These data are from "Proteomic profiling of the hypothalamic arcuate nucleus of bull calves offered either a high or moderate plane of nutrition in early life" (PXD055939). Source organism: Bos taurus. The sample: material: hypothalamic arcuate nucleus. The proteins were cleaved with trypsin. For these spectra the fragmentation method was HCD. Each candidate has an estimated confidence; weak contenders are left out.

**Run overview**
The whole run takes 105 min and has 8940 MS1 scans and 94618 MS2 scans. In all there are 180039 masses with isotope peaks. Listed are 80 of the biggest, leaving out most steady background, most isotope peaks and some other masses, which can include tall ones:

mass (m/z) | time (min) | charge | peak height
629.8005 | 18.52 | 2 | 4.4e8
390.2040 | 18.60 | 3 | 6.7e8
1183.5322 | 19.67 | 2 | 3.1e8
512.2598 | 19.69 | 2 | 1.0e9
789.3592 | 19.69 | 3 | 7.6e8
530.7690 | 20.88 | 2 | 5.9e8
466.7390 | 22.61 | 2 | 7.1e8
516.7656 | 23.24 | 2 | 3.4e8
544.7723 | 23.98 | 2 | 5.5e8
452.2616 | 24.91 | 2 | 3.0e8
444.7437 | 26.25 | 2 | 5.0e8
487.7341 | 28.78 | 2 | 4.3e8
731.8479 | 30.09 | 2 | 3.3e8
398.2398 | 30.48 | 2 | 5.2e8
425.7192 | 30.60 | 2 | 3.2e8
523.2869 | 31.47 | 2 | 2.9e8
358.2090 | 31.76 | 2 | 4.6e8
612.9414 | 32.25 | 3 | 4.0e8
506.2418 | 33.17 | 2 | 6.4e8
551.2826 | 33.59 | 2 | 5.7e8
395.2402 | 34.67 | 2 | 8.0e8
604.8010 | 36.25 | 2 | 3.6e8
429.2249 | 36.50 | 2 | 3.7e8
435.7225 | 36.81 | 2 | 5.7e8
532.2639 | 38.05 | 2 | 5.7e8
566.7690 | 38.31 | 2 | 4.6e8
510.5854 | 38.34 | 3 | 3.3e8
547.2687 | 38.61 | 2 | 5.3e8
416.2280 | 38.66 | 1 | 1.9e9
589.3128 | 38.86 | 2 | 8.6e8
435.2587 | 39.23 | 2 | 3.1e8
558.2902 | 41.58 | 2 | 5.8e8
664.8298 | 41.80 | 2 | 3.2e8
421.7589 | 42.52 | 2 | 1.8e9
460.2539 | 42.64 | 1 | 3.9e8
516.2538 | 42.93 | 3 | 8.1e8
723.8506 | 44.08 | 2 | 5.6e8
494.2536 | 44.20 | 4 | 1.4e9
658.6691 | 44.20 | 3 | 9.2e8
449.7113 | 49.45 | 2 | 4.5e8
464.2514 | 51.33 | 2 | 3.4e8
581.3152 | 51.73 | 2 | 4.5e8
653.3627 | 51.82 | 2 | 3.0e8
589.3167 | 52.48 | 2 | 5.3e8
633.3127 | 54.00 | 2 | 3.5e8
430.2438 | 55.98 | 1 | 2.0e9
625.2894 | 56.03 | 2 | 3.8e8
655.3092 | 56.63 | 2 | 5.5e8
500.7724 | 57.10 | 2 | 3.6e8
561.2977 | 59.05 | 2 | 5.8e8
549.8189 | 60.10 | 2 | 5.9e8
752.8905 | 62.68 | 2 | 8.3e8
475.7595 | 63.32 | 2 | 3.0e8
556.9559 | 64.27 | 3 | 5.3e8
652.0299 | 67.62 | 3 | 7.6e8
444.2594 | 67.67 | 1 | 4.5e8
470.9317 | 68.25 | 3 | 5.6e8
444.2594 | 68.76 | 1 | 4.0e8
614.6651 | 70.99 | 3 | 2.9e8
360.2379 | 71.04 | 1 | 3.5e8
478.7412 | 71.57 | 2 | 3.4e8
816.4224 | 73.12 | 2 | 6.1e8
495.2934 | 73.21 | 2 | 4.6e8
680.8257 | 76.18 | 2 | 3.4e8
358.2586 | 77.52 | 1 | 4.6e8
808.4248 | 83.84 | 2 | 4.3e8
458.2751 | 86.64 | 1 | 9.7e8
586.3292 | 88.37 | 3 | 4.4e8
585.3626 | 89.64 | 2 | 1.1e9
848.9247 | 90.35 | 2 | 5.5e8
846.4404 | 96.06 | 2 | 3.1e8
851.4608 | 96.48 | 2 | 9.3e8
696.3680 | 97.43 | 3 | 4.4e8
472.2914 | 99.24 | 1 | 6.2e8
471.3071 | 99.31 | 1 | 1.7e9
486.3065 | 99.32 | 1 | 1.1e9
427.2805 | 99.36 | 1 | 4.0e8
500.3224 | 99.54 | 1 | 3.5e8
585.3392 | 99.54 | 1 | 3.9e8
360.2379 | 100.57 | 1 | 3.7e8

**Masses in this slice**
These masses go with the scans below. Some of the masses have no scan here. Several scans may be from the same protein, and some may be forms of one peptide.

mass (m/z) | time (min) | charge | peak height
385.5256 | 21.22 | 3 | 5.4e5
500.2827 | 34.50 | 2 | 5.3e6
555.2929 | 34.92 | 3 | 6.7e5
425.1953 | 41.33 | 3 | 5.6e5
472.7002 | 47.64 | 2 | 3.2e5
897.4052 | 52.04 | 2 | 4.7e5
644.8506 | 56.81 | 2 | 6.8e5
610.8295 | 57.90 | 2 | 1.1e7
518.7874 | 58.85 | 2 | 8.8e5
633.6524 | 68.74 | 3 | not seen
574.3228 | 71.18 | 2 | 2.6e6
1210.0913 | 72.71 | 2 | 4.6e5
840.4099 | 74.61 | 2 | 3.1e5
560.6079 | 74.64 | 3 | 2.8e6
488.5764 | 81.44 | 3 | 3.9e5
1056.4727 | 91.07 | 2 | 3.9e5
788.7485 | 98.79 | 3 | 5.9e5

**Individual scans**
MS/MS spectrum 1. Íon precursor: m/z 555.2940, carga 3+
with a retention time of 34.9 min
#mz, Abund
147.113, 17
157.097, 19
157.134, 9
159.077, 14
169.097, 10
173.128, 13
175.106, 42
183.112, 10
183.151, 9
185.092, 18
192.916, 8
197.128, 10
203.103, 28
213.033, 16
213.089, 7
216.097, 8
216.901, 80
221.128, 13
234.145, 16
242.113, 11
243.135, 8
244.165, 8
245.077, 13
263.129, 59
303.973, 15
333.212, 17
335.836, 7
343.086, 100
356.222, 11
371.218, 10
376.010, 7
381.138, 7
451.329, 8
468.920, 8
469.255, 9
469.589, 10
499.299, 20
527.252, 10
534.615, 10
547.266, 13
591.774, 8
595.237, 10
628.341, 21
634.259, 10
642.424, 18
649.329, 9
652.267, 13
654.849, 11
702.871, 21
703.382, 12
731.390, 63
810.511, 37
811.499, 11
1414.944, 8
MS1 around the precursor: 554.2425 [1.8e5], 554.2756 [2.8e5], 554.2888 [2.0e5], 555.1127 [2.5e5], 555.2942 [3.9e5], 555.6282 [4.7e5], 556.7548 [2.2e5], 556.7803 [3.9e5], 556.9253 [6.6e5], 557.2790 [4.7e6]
Possible peptides:
1. TTGPSSEGHPAPLVVSK, probable, 90%
Fragment ions: 147.113 -> y1 | 234.145 -> y2 | 333.212 -> y3 | 642.424 -> y6 | 810.511 -> y8 | 702.871 -> y14++ | 468.920 -> y14+++ | 731.390 -> y15++ | 203.103 -> b2 | 185.092 -> b2-H2O | 242.113 -> b3-H2O | 175.106 -> a2 | 469.255 -> y14+++ M+1 | 469.589 -> y14+++ M+2

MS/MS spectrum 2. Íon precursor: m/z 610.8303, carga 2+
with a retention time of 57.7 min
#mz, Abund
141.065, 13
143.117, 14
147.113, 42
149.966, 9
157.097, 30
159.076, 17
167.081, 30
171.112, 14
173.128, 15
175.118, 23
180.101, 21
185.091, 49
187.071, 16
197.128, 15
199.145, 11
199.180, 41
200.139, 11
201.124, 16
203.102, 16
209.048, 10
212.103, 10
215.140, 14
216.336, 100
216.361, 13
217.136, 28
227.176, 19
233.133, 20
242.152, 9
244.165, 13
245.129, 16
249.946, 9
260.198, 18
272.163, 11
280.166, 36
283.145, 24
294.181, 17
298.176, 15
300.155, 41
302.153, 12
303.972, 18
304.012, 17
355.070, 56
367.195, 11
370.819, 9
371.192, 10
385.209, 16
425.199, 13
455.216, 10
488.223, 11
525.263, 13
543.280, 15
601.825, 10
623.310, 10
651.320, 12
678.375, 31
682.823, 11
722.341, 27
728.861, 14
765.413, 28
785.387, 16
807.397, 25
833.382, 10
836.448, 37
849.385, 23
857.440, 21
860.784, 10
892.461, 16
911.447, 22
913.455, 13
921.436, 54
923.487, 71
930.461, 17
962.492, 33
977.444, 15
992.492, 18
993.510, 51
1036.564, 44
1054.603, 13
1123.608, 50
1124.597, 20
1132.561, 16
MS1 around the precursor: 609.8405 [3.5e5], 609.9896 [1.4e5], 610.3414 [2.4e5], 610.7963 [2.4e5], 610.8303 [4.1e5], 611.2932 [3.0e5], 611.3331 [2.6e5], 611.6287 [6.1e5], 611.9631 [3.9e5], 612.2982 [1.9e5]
Possible peptides:
1. PSLSASPSTVFK, probable, 90%
2. SLPSYGLENLK, outside chance, 5%
More than one peptide fits the precursor and some of the fragments.
Fragment ions (first sequence): 147.113 -> y1 | 294.181 -> y2 | 678.375 -> y6 | 765.413 -> y7 | 836.448 -> y8 | 923.487 -> y9 | 1036.564 -> y10 | 1123.608 -> y11 | 185.091 -> b2 | 298.176 -> b3 | 385.209 -> b4 | 543.280 -> b6 | 167.081 -> b2-H2O | 280.166 -> b3-H2O | 367.195 -> b4-H2O | 525.263 -> b6-H2O | 157.097 -> a2 | 601.825 -> parent-H2O++
Another precursor seems to contribute: DAIAQAEM[Oxidation]DLK, 2+, precursor 610.80. Ions: 187.071 -> b2 | 260.198 -> y2 | 300.155 -> b3 | 371.192 -> b4 | 722.341 -> y6 | 921.436 -> y8

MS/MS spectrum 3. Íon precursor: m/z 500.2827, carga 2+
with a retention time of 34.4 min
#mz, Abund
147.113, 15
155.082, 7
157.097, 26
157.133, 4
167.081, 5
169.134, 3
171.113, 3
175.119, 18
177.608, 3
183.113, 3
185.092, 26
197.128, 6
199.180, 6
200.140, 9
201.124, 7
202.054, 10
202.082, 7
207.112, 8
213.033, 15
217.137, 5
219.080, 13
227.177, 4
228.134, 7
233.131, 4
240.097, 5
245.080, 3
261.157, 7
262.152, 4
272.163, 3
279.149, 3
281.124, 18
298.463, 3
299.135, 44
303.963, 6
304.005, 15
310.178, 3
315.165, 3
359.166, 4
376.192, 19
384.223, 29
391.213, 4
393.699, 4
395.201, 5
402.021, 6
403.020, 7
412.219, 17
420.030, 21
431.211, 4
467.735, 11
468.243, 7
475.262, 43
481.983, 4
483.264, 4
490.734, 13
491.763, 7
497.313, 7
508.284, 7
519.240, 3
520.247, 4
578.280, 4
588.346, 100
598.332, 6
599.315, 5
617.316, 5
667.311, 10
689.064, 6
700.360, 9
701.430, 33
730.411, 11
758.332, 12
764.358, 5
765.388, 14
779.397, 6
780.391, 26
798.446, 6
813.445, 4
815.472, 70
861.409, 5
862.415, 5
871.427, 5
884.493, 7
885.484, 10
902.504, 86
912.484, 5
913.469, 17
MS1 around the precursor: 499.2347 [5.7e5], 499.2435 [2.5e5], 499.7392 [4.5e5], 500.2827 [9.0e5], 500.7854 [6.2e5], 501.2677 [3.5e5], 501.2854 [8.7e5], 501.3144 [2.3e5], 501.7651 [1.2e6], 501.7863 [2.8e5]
Possible peptides:
1. PSNILVNSR, secure, 99%
Fragment ions: 175.119 -> y1 | 262.152 -> y2 | 376.192 -> y3 | 475.262 -> y4 | 588.346 -> y5 | 701.430 -> y6 | 815.472 -> y7 | 902.504 -> y8 | 185.092 -> b2 | 299.135 -> b3 | 412.219 -> b4 | 359.166 -> y3-NH3 | 798.446 -> y7-NH3 | 884.493 -> y8-H2O | 885.484 -> y8-NH3 | 167.081 -> b2-H2O | 281.124 -> b3-H2O | 157.097 -> a2 | 384.223 -> a4 | 199.180 -> internal IL-CO | 200.140 -> internal NI-CO | 202.082 -> internal SN | 227.177 -> internal IL | 228.134 -> internal NI | 315.165 -> internal SNI

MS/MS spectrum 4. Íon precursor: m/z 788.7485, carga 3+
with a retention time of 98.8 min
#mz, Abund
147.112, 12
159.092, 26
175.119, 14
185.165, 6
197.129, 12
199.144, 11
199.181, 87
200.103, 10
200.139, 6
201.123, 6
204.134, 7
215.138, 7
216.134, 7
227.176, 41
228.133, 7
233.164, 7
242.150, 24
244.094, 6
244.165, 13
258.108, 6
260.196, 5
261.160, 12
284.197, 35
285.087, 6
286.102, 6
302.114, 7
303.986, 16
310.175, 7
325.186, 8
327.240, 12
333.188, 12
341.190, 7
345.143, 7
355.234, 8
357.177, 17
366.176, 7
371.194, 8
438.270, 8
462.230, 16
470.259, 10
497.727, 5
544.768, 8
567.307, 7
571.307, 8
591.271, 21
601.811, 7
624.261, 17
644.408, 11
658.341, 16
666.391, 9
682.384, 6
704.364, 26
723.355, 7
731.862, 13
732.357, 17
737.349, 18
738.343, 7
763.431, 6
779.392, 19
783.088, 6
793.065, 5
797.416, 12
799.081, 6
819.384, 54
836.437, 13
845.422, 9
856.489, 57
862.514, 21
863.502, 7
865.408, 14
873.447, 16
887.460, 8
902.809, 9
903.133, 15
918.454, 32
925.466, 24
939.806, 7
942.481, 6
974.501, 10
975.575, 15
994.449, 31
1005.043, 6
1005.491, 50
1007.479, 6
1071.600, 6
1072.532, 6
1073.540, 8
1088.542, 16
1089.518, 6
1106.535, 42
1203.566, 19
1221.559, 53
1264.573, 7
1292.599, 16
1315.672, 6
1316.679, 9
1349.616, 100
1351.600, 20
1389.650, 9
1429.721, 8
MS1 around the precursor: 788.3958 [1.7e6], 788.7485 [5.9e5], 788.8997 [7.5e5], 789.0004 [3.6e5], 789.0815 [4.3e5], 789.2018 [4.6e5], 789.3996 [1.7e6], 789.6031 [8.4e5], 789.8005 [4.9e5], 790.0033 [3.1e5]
Possible peptides:
1. VPQLVEPVLWDYGADLDLHGK, secure, 99%
Fragment ions: 147.112 -> y1 | 204.134 -> y2 | 341.190 -> y3 | 682.384 -> y6 | 797.416 -> y7 | 925.466 -> y9 | 1088.542 -> y10 | 544.768 -> y10++ | 1203.566 -> y11 | 1389.650 -> y12 | 197.129 -> b2 | 325.186 -> b3 | 438.270 -> b4 | 666.391 -> b6 | 763.431 -> b7 | 862.514 -> b8 | 975.575 -> b9 | 333.188 -> y6-NH3++ | 779.392 -> y7-H2O | 1072.532 -> b19-NH3++ | 159.092 -> immonium W

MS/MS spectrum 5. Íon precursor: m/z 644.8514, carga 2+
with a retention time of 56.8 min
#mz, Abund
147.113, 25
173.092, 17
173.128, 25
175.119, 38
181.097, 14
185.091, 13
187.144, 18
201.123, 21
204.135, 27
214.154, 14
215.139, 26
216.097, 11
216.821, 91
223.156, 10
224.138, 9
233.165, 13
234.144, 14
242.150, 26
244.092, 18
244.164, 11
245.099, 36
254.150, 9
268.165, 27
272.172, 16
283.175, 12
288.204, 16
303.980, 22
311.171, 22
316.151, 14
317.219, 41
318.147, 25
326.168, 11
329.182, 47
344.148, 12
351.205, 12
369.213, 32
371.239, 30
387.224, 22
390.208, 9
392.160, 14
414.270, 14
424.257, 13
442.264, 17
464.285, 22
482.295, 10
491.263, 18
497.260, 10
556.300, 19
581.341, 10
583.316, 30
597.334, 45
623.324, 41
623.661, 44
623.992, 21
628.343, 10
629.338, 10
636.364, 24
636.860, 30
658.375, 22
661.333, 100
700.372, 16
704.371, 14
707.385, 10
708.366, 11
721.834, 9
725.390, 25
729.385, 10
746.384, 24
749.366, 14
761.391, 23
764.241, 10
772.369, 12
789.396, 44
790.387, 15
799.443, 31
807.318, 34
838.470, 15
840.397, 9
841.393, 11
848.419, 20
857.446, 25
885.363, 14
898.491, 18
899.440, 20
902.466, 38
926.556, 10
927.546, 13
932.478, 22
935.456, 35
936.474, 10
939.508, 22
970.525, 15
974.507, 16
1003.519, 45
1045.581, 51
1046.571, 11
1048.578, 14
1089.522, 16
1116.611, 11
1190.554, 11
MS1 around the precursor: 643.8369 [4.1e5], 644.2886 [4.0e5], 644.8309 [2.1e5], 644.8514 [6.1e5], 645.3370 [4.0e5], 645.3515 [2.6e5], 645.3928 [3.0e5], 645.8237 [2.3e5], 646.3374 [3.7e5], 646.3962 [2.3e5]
Possible peptides:
1. ATITLQPM[Oxidation]EIR, probable, 85%
2. ATITLQP[Oxidation]MEIR, outside chance, 15%
These differ only in where the modification sits.
Fragment ions (first sequence): 175.119 -> y1 | 288.204 -> y2 | 661.333 -> y5 | 789.396 -> y6 | 902.466 -> y7 | 1003.519 -> y8 | 1116.611 -> y9 | 173.092 -> b2 | 387.224 -> b4 | 597.334 -> y5-CH4SO | 725.390 -> y6-CH4SO | 772.369 -> y6-NH3 | 268.165 -> b3-H2O | 369.213 -> b4-H2O | 482.295 -> b5-H2O

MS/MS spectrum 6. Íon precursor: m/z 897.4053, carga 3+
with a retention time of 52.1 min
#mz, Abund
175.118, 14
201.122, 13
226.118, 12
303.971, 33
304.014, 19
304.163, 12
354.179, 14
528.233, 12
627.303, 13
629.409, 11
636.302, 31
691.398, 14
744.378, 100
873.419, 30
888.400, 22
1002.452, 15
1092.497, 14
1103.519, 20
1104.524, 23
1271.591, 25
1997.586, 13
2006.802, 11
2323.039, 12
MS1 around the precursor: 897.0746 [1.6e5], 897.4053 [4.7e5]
Possible peptides:
1. SLESAPQQSSAEDSPATEEPSQAWR selected as M+2, favoured, 80%
2. SLESAPQ[Deamidated]QSSAEDSPATEEPSQAWR selected as M+1, outside chance, 5%
3. SLESAPQQ[Deamidated]SSAEDSPATEEPSQAWR selected as M+1, outside chance, 5%
Either deamidation, or the instrument picked a heavier isotope.
Fragment ions (first sequence): 175.118 -> y1 | 744.378 -> y6 | 873.419 -> y7 | 1002.452 -> y8 | 1103.519 -> y9 | 1271.591 -> y11 | 636.302 -> y11++ | 201.122 -> b2 | 627.303 -> y11-H2O++ | 226.118 -> internal PQ | 354.179 -> internal PQQ | 1104.524 -> y9 M+1

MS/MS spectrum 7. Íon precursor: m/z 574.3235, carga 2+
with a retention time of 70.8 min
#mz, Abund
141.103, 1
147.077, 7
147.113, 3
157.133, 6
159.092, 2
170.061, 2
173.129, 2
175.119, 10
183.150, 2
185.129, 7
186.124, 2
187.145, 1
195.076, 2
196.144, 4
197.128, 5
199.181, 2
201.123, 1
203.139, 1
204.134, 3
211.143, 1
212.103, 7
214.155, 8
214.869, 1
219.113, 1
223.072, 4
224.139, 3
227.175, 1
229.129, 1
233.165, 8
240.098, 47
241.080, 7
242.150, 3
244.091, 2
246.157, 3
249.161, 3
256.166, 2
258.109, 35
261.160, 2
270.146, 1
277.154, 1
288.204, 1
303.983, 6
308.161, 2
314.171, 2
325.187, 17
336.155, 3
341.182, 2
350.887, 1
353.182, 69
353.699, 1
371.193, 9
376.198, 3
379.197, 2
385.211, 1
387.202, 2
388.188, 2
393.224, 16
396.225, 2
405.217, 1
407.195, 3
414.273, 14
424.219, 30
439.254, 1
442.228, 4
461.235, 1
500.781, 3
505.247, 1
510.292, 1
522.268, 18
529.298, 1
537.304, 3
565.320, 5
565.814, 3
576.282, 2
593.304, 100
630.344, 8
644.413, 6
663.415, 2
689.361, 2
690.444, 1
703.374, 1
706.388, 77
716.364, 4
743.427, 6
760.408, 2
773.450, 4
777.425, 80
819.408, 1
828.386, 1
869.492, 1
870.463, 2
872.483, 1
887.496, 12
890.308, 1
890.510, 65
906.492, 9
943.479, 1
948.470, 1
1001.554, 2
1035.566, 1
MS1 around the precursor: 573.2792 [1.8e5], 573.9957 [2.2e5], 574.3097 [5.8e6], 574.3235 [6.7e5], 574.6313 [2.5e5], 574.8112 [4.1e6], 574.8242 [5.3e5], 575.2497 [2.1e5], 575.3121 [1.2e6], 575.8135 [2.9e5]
Possible peptides:
1. QIYLTDPLGK, probable, 90%
Fragment ions: 147.113 -> y1 | 204.134 -> y2 | 414.273 -> y4 | 529.298 -> y5 | 630.344 -> y6 | 743.427 -> y7 | 906.492 -> y8 | 510.292 -> y9++ | 242.150 -> b2 | 405.217 -> b3 | 186.124 -> y2-H2O | 224.139 -> b2-H2O | 387.202 -> b3-H2O | 388.188 -> b3-NH3 | 716.364 -> b6-H2O | 214.155 -> a2 | 565.320 -> parent-H2O++ | 565.814 -> parent-NH3++
Another precursor seems to contribute: EQLAIAEFAR, 2+, precursor 574.31. Ions: 175.119 -> y1 | 246.157 -> y2 | 258.109 -> b2 | 371.193 -> b3 | 393.224 -> y3 | 442.228 -> b4 | 522.268 -> y4 | 593.304 -> y5 | 706.388 -> y6 | 777.425 -> y7 | 890.510 -> y8

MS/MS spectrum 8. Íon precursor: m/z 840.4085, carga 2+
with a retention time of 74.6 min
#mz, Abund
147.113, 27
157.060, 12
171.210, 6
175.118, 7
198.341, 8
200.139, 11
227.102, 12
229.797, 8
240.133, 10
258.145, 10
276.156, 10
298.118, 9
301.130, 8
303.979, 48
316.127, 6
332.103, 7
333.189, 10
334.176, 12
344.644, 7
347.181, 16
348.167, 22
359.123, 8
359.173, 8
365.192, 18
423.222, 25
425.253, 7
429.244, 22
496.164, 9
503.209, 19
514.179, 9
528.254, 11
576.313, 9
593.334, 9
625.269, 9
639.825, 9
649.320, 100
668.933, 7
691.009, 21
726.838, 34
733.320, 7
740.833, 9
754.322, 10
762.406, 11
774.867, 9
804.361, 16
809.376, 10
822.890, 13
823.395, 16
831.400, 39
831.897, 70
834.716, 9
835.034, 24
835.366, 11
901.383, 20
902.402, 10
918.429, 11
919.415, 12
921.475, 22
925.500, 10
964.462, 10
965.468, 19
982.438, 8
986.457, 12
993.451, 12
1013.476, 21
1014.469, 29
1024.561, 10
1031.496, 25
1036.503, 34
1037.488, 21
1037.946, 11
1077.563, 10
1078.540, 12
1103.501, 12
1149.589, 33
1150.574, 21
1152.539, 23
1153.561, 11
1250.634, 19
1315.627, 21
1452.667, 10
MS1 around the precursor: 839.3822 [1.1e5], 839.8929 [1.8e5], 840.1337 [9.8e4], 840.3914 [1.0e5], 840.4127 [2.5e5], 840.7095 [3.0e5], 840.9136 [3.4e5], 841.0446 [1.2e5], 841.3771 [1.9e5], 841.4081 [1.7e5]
Possible peptides:
1. QVHYNEFIPEFEK, secure, 99%
Fragment ions: 147.113 -> y1 | 276.156 -> y2 | 423.222 -> y3 | 649.320 -> y5 | 762.406 -> y6 | 1152.539 -> y9 | 1315.627 -> y10 | 1452.667 -> y11 | 726.838 -> y11++ | 365.192 -> b3 | 528.254 -> b4 | 918.429 -> b7 | 1031.496 -> b8 | 258.145 -> y2-H2O | 347.181 -> b3-H2O | 348.167 -> b3-NH3 | 625.269 -> b5-NH3 | 754.322 -> b6-NH3 | 901.383 -> b7-NH3 | 1013.476 -> b8-H2O | 1014.469 -> b8-NH3 | 200.139 -> a2 | 831.400 -> parent-H2O++ | 831.897 -> parent-NH3++ | 227.102 -> internal PE | 301.130 -> internal HY | 503.209 -> internal PEFE

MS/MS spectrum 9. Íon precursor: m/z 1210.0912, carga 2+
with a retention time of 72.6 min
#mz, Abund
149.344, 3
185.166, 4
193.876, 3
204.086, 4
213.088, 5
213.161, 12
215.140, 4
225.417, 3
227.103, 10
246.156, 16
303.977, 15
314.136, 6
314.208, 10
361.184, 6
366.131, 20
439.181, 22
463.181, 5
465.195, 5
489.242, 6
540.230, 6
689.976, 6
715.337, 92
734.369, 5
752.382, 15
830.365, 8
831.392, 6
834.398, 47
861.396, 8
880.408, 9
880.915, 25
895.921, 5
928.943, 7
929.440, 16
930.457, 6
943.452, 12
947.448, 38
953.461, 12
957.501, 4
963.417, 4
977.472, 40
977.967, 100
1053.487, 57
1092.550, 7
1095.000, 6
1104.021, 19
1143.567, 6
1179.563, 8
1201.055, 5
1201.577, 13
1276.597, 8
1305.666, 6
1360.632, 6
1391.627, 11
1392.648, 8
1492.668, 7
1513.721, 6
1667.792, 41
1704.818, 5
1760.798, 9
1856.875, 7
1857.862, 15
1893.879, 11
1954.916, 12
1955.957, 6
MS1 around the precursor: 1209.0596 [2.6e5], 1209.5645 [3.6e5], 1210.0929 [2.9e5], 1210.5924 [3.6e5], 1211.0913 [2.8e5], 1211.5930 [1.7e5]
Possible peptides:
1. VLTPDPEPGPGSESILDPEQDAR, secure, 99%
Fragment ions: 246.156 -> y2 | 361.184 -> y3 | 489.242 -> y4 | 715.337 -> y6 | 830.365 -> y7 | 943.452 -> y8 | 1143.567 -> y10 | 1513.721 -> y14 | 1667.792 -> y16 | 834.398 -> y16++ | 1893.879 -> y18 | 947.448 -> y18++ | 1053.487 -> y20++ | 1104.021 -> y21++ | 213.161 -> b2 | 314.208 -> b3 | 752.382 -> b7 | 1276.597 -> b13 | 1704.818 -> b17 | 1095.000 -> y21-H2O++ | 734.369 -> b7-H2O | 185.166 -> a2 | 1201.577 -> parent-NH3++ | 213.088 -> internal PD | 215.140 -> internal LT | 227.103 -> internal PE | 314.136 -> internal TPD | 439.181 -> internal PDPE

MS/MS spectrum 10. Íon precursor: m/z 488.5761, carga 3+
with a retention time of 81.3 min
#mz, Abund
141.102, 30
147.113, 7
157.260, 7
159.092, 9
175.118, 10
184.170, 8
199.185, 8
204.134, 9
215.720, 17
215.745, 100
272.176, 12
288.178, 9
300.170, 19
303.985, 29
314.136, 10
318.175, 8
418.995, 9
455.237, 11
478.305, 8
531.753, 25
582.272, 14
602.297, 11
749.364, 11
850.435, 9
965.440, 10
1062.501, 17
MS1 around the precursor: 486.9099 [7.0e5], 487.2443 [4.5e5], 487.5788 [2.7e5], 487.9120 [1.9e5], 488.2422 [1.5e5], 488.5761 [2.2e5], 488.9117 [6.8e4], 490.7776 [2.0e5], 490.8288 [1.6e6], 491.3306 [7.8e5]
Possible peptides: unknown

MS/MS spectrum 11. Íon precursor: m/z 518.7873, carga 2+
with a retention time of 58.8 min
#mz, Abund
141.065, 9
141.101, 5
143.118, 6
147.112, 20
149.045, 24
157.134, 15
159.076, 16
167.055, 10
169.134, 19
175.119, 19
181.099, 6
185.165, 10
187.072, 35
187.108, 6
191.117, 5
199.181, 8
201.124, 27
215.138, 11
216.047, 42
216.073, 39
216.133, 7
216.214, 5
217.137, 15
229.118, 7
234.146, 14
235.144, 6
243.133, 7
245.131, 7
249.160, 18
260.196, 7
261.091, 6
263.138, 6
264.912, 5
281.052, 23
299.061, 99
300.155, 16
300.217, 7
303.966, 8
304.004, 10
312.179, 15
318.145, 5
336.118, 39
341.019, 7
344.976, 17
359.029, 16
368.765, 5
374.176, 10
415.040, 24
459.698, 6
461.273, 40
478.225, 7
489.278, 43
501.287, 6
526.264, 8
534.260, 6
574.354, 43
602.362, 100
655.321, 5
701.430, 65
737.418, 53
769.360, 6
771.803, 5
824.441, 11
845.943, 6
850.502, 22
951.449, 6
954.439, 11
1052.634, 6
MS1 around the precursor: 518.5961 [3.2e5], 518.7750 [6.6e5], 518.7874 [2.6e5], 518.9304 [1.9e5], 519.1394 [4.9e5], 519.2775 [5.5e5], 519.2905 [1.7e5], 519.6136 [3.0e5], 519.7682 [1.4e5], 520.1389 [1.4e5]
Possible peptides:
1. GELYIGGLSK, secure, 99%
Fragment ions: 147.112 -> y1 | 234.146 -> y2 | 461.273 -> y5 | 574.354 -> y6 | 737.418 -> y7 | 850.502 -> y8 | 187.072 -> b2 | 300.155 -> b3 | 216.133 -> y2-H2O | 159.076 -> a2

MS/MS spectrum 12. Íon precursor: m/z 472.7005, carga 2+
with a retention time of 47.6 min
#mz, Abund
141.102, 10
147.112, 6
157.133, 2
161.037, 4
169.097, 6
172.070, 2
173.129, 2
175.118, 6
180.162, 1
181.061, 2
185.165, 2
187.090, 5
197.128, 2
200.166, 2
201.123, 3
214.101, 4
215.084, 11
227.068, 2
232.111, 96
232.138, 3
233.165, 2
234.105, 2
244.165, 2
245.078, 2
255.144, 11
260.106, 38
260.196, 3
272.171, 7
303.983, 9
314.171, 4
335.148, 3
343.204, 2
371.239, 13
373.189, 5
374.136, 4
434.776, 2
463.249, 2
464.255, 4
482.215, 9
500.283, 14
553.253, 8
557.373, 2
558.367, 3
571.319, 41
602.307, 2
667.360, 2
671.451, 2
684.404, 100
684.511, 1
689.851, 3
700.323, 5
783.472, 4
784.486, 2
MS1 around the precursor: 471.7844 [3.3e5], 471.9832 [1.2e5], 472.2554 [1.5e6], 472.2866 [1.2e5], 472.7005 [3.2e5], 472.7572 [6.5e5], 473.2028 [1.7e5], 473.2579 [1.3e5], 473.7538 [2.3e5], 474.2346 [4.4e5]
Possible peptides:
1. EDFAFC[Carbamidomethyl]R, probable, 90%
Fragment ions: 175.118 -> y1 | 335.148 -> y2 | 482.215 -> y3 | 553.253 -> y4 | 700.323 -> y5 | 245.078 -> b2 | 227.068 -> b2-H2O | 374.136 -> b3-H2O
Another precursor seems to contribute: C[Carbamidomethyl]VLAEVPR, 2+, precursor 472.25. Ions: 260.106 -> b2 | 272.171 -> y2 | 371.239 -> y3 | 373.189 -> b3 | 500.283 -> y4 | 571.319 -> y5 | 684.404 -> y6 | 783.472 -> y7

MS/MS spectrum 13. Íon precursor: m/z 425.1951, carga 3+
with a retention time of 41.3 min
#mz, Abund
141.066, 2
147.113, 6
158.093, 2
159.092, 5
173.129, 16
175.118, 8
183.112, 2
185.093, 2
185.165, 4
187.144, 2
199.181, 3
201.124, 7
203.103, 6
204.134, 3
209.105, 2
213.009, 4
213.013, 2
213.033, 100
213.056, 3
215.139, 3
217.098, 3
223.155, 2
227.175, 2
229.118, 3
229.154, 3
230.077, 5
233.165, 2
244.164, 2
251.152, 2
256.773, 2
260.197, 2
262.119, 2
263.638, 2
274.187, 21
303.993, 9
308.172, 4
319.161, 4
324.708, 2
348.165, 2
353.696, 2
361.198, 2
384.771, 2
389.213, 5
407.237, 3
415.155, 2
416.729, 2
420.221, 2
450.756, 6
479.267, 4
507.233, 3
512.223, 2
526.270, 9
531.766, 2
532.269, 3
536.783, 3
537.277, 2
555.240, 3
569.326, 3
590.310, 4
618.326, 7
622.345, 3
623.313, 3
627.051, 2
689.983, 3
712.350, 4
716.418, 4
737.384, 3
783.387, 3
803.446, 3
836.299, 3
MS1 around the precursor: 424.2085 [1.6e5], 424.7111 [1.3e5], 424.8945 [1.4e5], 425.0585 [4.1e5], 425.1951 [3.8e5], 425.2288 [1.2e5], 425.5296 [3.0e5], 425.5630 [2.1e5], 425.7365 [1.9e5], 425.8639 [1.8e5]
Possible peptides:
1. FNDNAWHDVR, secure, 99%
Fragment ions: 175.118 -> y1 | 274.187 -> y2 | 389.213 -> y3 | 526.270 -> y4 | 263.638 -> y4++ | 712.350 -> y5 | 783.387 -> y6 | 262.119 -> b2 | 158.093 -> y1-NH3 | 348.165 -> y5-NH3++ | 555.240 -> y9-NH3++ | 159.092 -> immonium W

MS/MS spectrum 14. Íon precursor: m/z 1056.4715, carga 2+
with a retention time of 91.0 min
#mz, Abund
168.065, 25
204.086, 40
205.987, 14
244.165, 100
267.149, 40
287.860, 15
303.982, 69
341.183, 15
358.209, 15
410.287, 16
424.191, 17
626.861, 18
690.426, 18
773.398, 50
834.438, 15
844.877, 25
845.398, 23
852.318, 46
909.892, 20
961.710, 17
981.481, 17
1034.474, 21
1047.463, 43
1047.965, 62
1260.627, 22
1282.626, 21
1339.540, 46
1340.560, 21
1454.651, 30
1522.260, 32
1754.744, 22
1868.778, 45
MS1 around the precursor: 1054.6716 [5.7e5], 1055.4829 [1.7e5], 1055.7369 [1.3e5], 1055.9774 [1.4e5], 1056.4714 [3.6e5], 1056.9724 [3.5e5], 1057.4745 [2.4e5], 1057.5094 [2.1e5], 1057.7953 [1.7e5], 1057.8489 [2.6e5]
Possible peptides:
1. RESFLYRSDSDYDM[Oxidation]SPK, uncertain, 60%
Fragment ions: 244.165 -> y2 | 1868.778 -> b15 | 1047.463 -> parent-H2O++ | 1047.965 -> parent-NH3++

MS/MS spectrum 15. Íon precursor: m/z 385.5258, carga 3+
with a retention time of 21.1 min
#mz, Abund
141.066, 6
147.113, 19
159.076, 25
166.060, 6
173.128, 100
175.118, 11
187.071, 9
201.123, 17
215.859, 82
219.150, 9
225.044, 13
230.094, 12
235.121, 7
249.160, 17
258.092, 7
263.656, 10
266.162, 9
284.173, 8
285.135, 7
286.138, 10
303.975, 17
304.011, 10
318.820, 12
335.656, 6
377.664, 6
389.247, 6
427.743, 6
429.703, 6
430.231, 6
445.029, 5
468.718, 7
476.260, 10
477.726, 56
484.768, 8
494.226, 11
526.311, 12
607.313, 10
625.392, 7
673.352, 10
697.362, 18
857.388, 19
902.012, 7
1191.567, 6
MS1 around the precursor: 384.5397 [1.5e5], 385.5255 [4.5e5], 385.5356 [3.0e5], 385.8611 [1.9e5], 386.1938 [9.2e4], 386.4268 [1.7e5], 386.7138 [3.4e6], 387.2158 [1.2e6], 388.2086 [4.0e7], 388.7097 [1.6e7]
Possible peptides:
1. TVPC[Carbamidomethyl]GNELHK, secure, 99%
Fragment ions: 147.113 -> y1 | 284.173 -> y2 | 263.656 -> y4++ | 697.362 -> y6 | 857.388 -> y7 | 477.726 -> y8++ | 318.820 -> y8+++ | 201.123 -> b2 | 266.162 -> y2-H2O | 468.718 -> y8-H2O++ | 173.128 -> a2

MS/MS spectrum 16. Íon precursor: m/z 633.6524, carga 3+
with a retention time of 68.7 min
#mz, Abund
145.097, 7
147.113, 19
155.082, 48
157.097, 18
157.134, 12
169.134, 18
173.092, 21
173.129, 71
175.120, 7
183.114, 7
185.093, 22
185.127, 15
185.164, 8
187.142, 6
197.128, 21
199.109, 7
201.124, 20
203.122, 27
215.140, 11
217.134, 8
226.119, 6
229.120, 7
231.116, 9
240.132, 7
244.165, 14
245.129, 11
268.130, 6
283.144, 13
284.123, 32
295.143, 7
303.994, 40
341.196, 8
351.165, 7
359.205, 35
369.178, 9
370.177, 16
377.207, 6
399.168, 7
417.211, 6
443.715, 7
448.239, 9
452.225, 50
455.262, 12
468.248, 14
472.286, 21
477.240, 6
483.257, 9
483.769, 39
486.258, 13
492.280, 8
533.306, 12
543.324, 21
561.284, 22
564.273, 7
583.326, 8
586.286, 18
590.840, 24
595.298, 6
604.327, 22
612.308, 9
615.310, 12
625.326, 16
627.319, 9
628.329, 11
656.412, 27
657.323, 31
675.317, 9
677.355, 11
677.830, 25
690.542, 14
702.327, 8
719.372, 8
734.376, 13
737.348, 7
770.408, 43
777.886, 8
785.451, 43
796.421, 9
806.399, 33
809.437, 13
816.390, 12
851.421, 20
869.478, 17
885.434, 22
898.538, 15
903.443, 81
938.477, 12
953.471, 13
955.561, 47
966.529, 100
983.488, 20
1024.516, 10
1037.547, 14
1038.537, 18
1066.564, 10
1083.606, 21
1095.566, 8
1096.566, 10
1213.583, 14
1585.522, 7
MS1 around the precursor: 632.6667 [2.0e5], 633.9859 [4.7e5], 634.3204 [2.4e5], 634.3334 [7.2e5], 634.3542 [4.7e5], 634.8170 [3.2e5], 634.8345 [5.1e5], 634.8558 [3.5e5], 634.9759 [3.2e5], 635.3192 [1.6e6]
Possible peptides:
1. SIPTSTVFYPSDGVATEK, secure, 99%
Fragment ions: 147.113 -> y1 | 377.207 -> y3 | 448.239 -> y4 | 604.327 -> y6 | 806.399 -> y8 | 903.443 -> y9 | 452.225 -> y9++ | 1213.583 -> y11 | 201.124 -> b2 | 486.258 -> b5 | 702.327 -> y7-NH3 | 885.434 -> y9-H2O | 443.715 -> y9-NH3++ | 183.114 -> b2-H2O | 468.248 -> b5-H2O | 173.129 -> a2
Another precursor seems to contribute: SPQGLELALPSR, 2+, precursor 634.35. Ions: 175.120 -> y1 | 185.093 -> b2 | 359.205 -> y3 | 472.286 -> y4 | 483.257 -> b5 | 543.324 -> y5 | 656.412 -> y6 | 785.451 -> y7 | 796.421 -> b8 | 898.538 -> y8 | 955.561 -> y9

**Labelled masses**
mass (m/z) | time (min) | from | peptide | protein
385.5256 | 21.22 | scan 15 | TVPC[Carbamidomethyl]GNELHK | RAB31
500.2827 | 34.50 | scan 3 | PSNILVNSR | MAP2K1
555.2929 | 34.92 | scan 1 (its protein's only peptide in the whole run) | TTGPSSEGHPAPLVVSK | FAM234B (rests on one peptide)
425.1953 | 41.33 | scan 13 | FNDNAWHDVR | NRXN2
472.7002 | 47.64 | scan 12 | EDFAFC[Carbamidomethyl]R | MAN2B1
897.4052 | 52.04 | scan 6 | SLESAPQQSSAEDSPATEEPSQAWR selected as M+2 (uncertain) | HID1
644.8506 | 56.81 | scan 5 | ATITLQPM[Oxidation]EIR (site uncertain) | MAN2B1
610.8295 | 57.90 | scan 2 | PSLSASPSTVFK | -
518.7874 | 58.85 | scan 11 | GELYIGGLSK | NRXN2
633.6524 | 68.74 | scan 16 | SIPTSTVFYPSDGVATEK | a variant or close relative of TKT
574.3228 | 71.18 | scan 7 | QIYLTDPLGK | CBS
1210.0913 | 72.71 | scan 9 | VLTPDPEPGPGSESILDPEQDAR | TTLL12
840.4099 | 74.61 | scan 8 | QVHYNEFIPEFEK | TTLL12
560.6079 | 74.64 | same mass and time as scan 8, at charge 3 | QVHYNEFIPEFEK | TTLL12
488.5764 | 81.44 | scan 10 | unknown | -
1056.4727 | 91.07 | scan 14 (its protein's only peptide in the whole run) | RESFLYRSDSDYDM[Oxidation]SPK (uncertain) | PDE4A, if the peptide is right (rests on one peptide)
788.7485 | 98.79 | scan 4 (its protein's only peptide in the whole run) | VPQLVEPVLWDYGADLDLHGK | HEXD (rests on one peptide)

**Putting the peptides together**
- Scans 5 and 12: 2 peptides of Lysosomal alpha-mannosidase (MAN2B1, Q29451). These scans cover residues 490-496 and 977-987 of its 999 residues.
- Scans 8 and 9: 2 peptides of Tubulin tyrosine ligase like 12 (TTLL12, Q08E58). These scans cover residues 13-35 and 536-548 of its 655 residues.
- Scans 11 and 13: 2 peptides of Neurexin-2 (NRXN2, A0A3Q1M376). These scans cover residues 474-483 and 1119-1128 of its 1794 residues.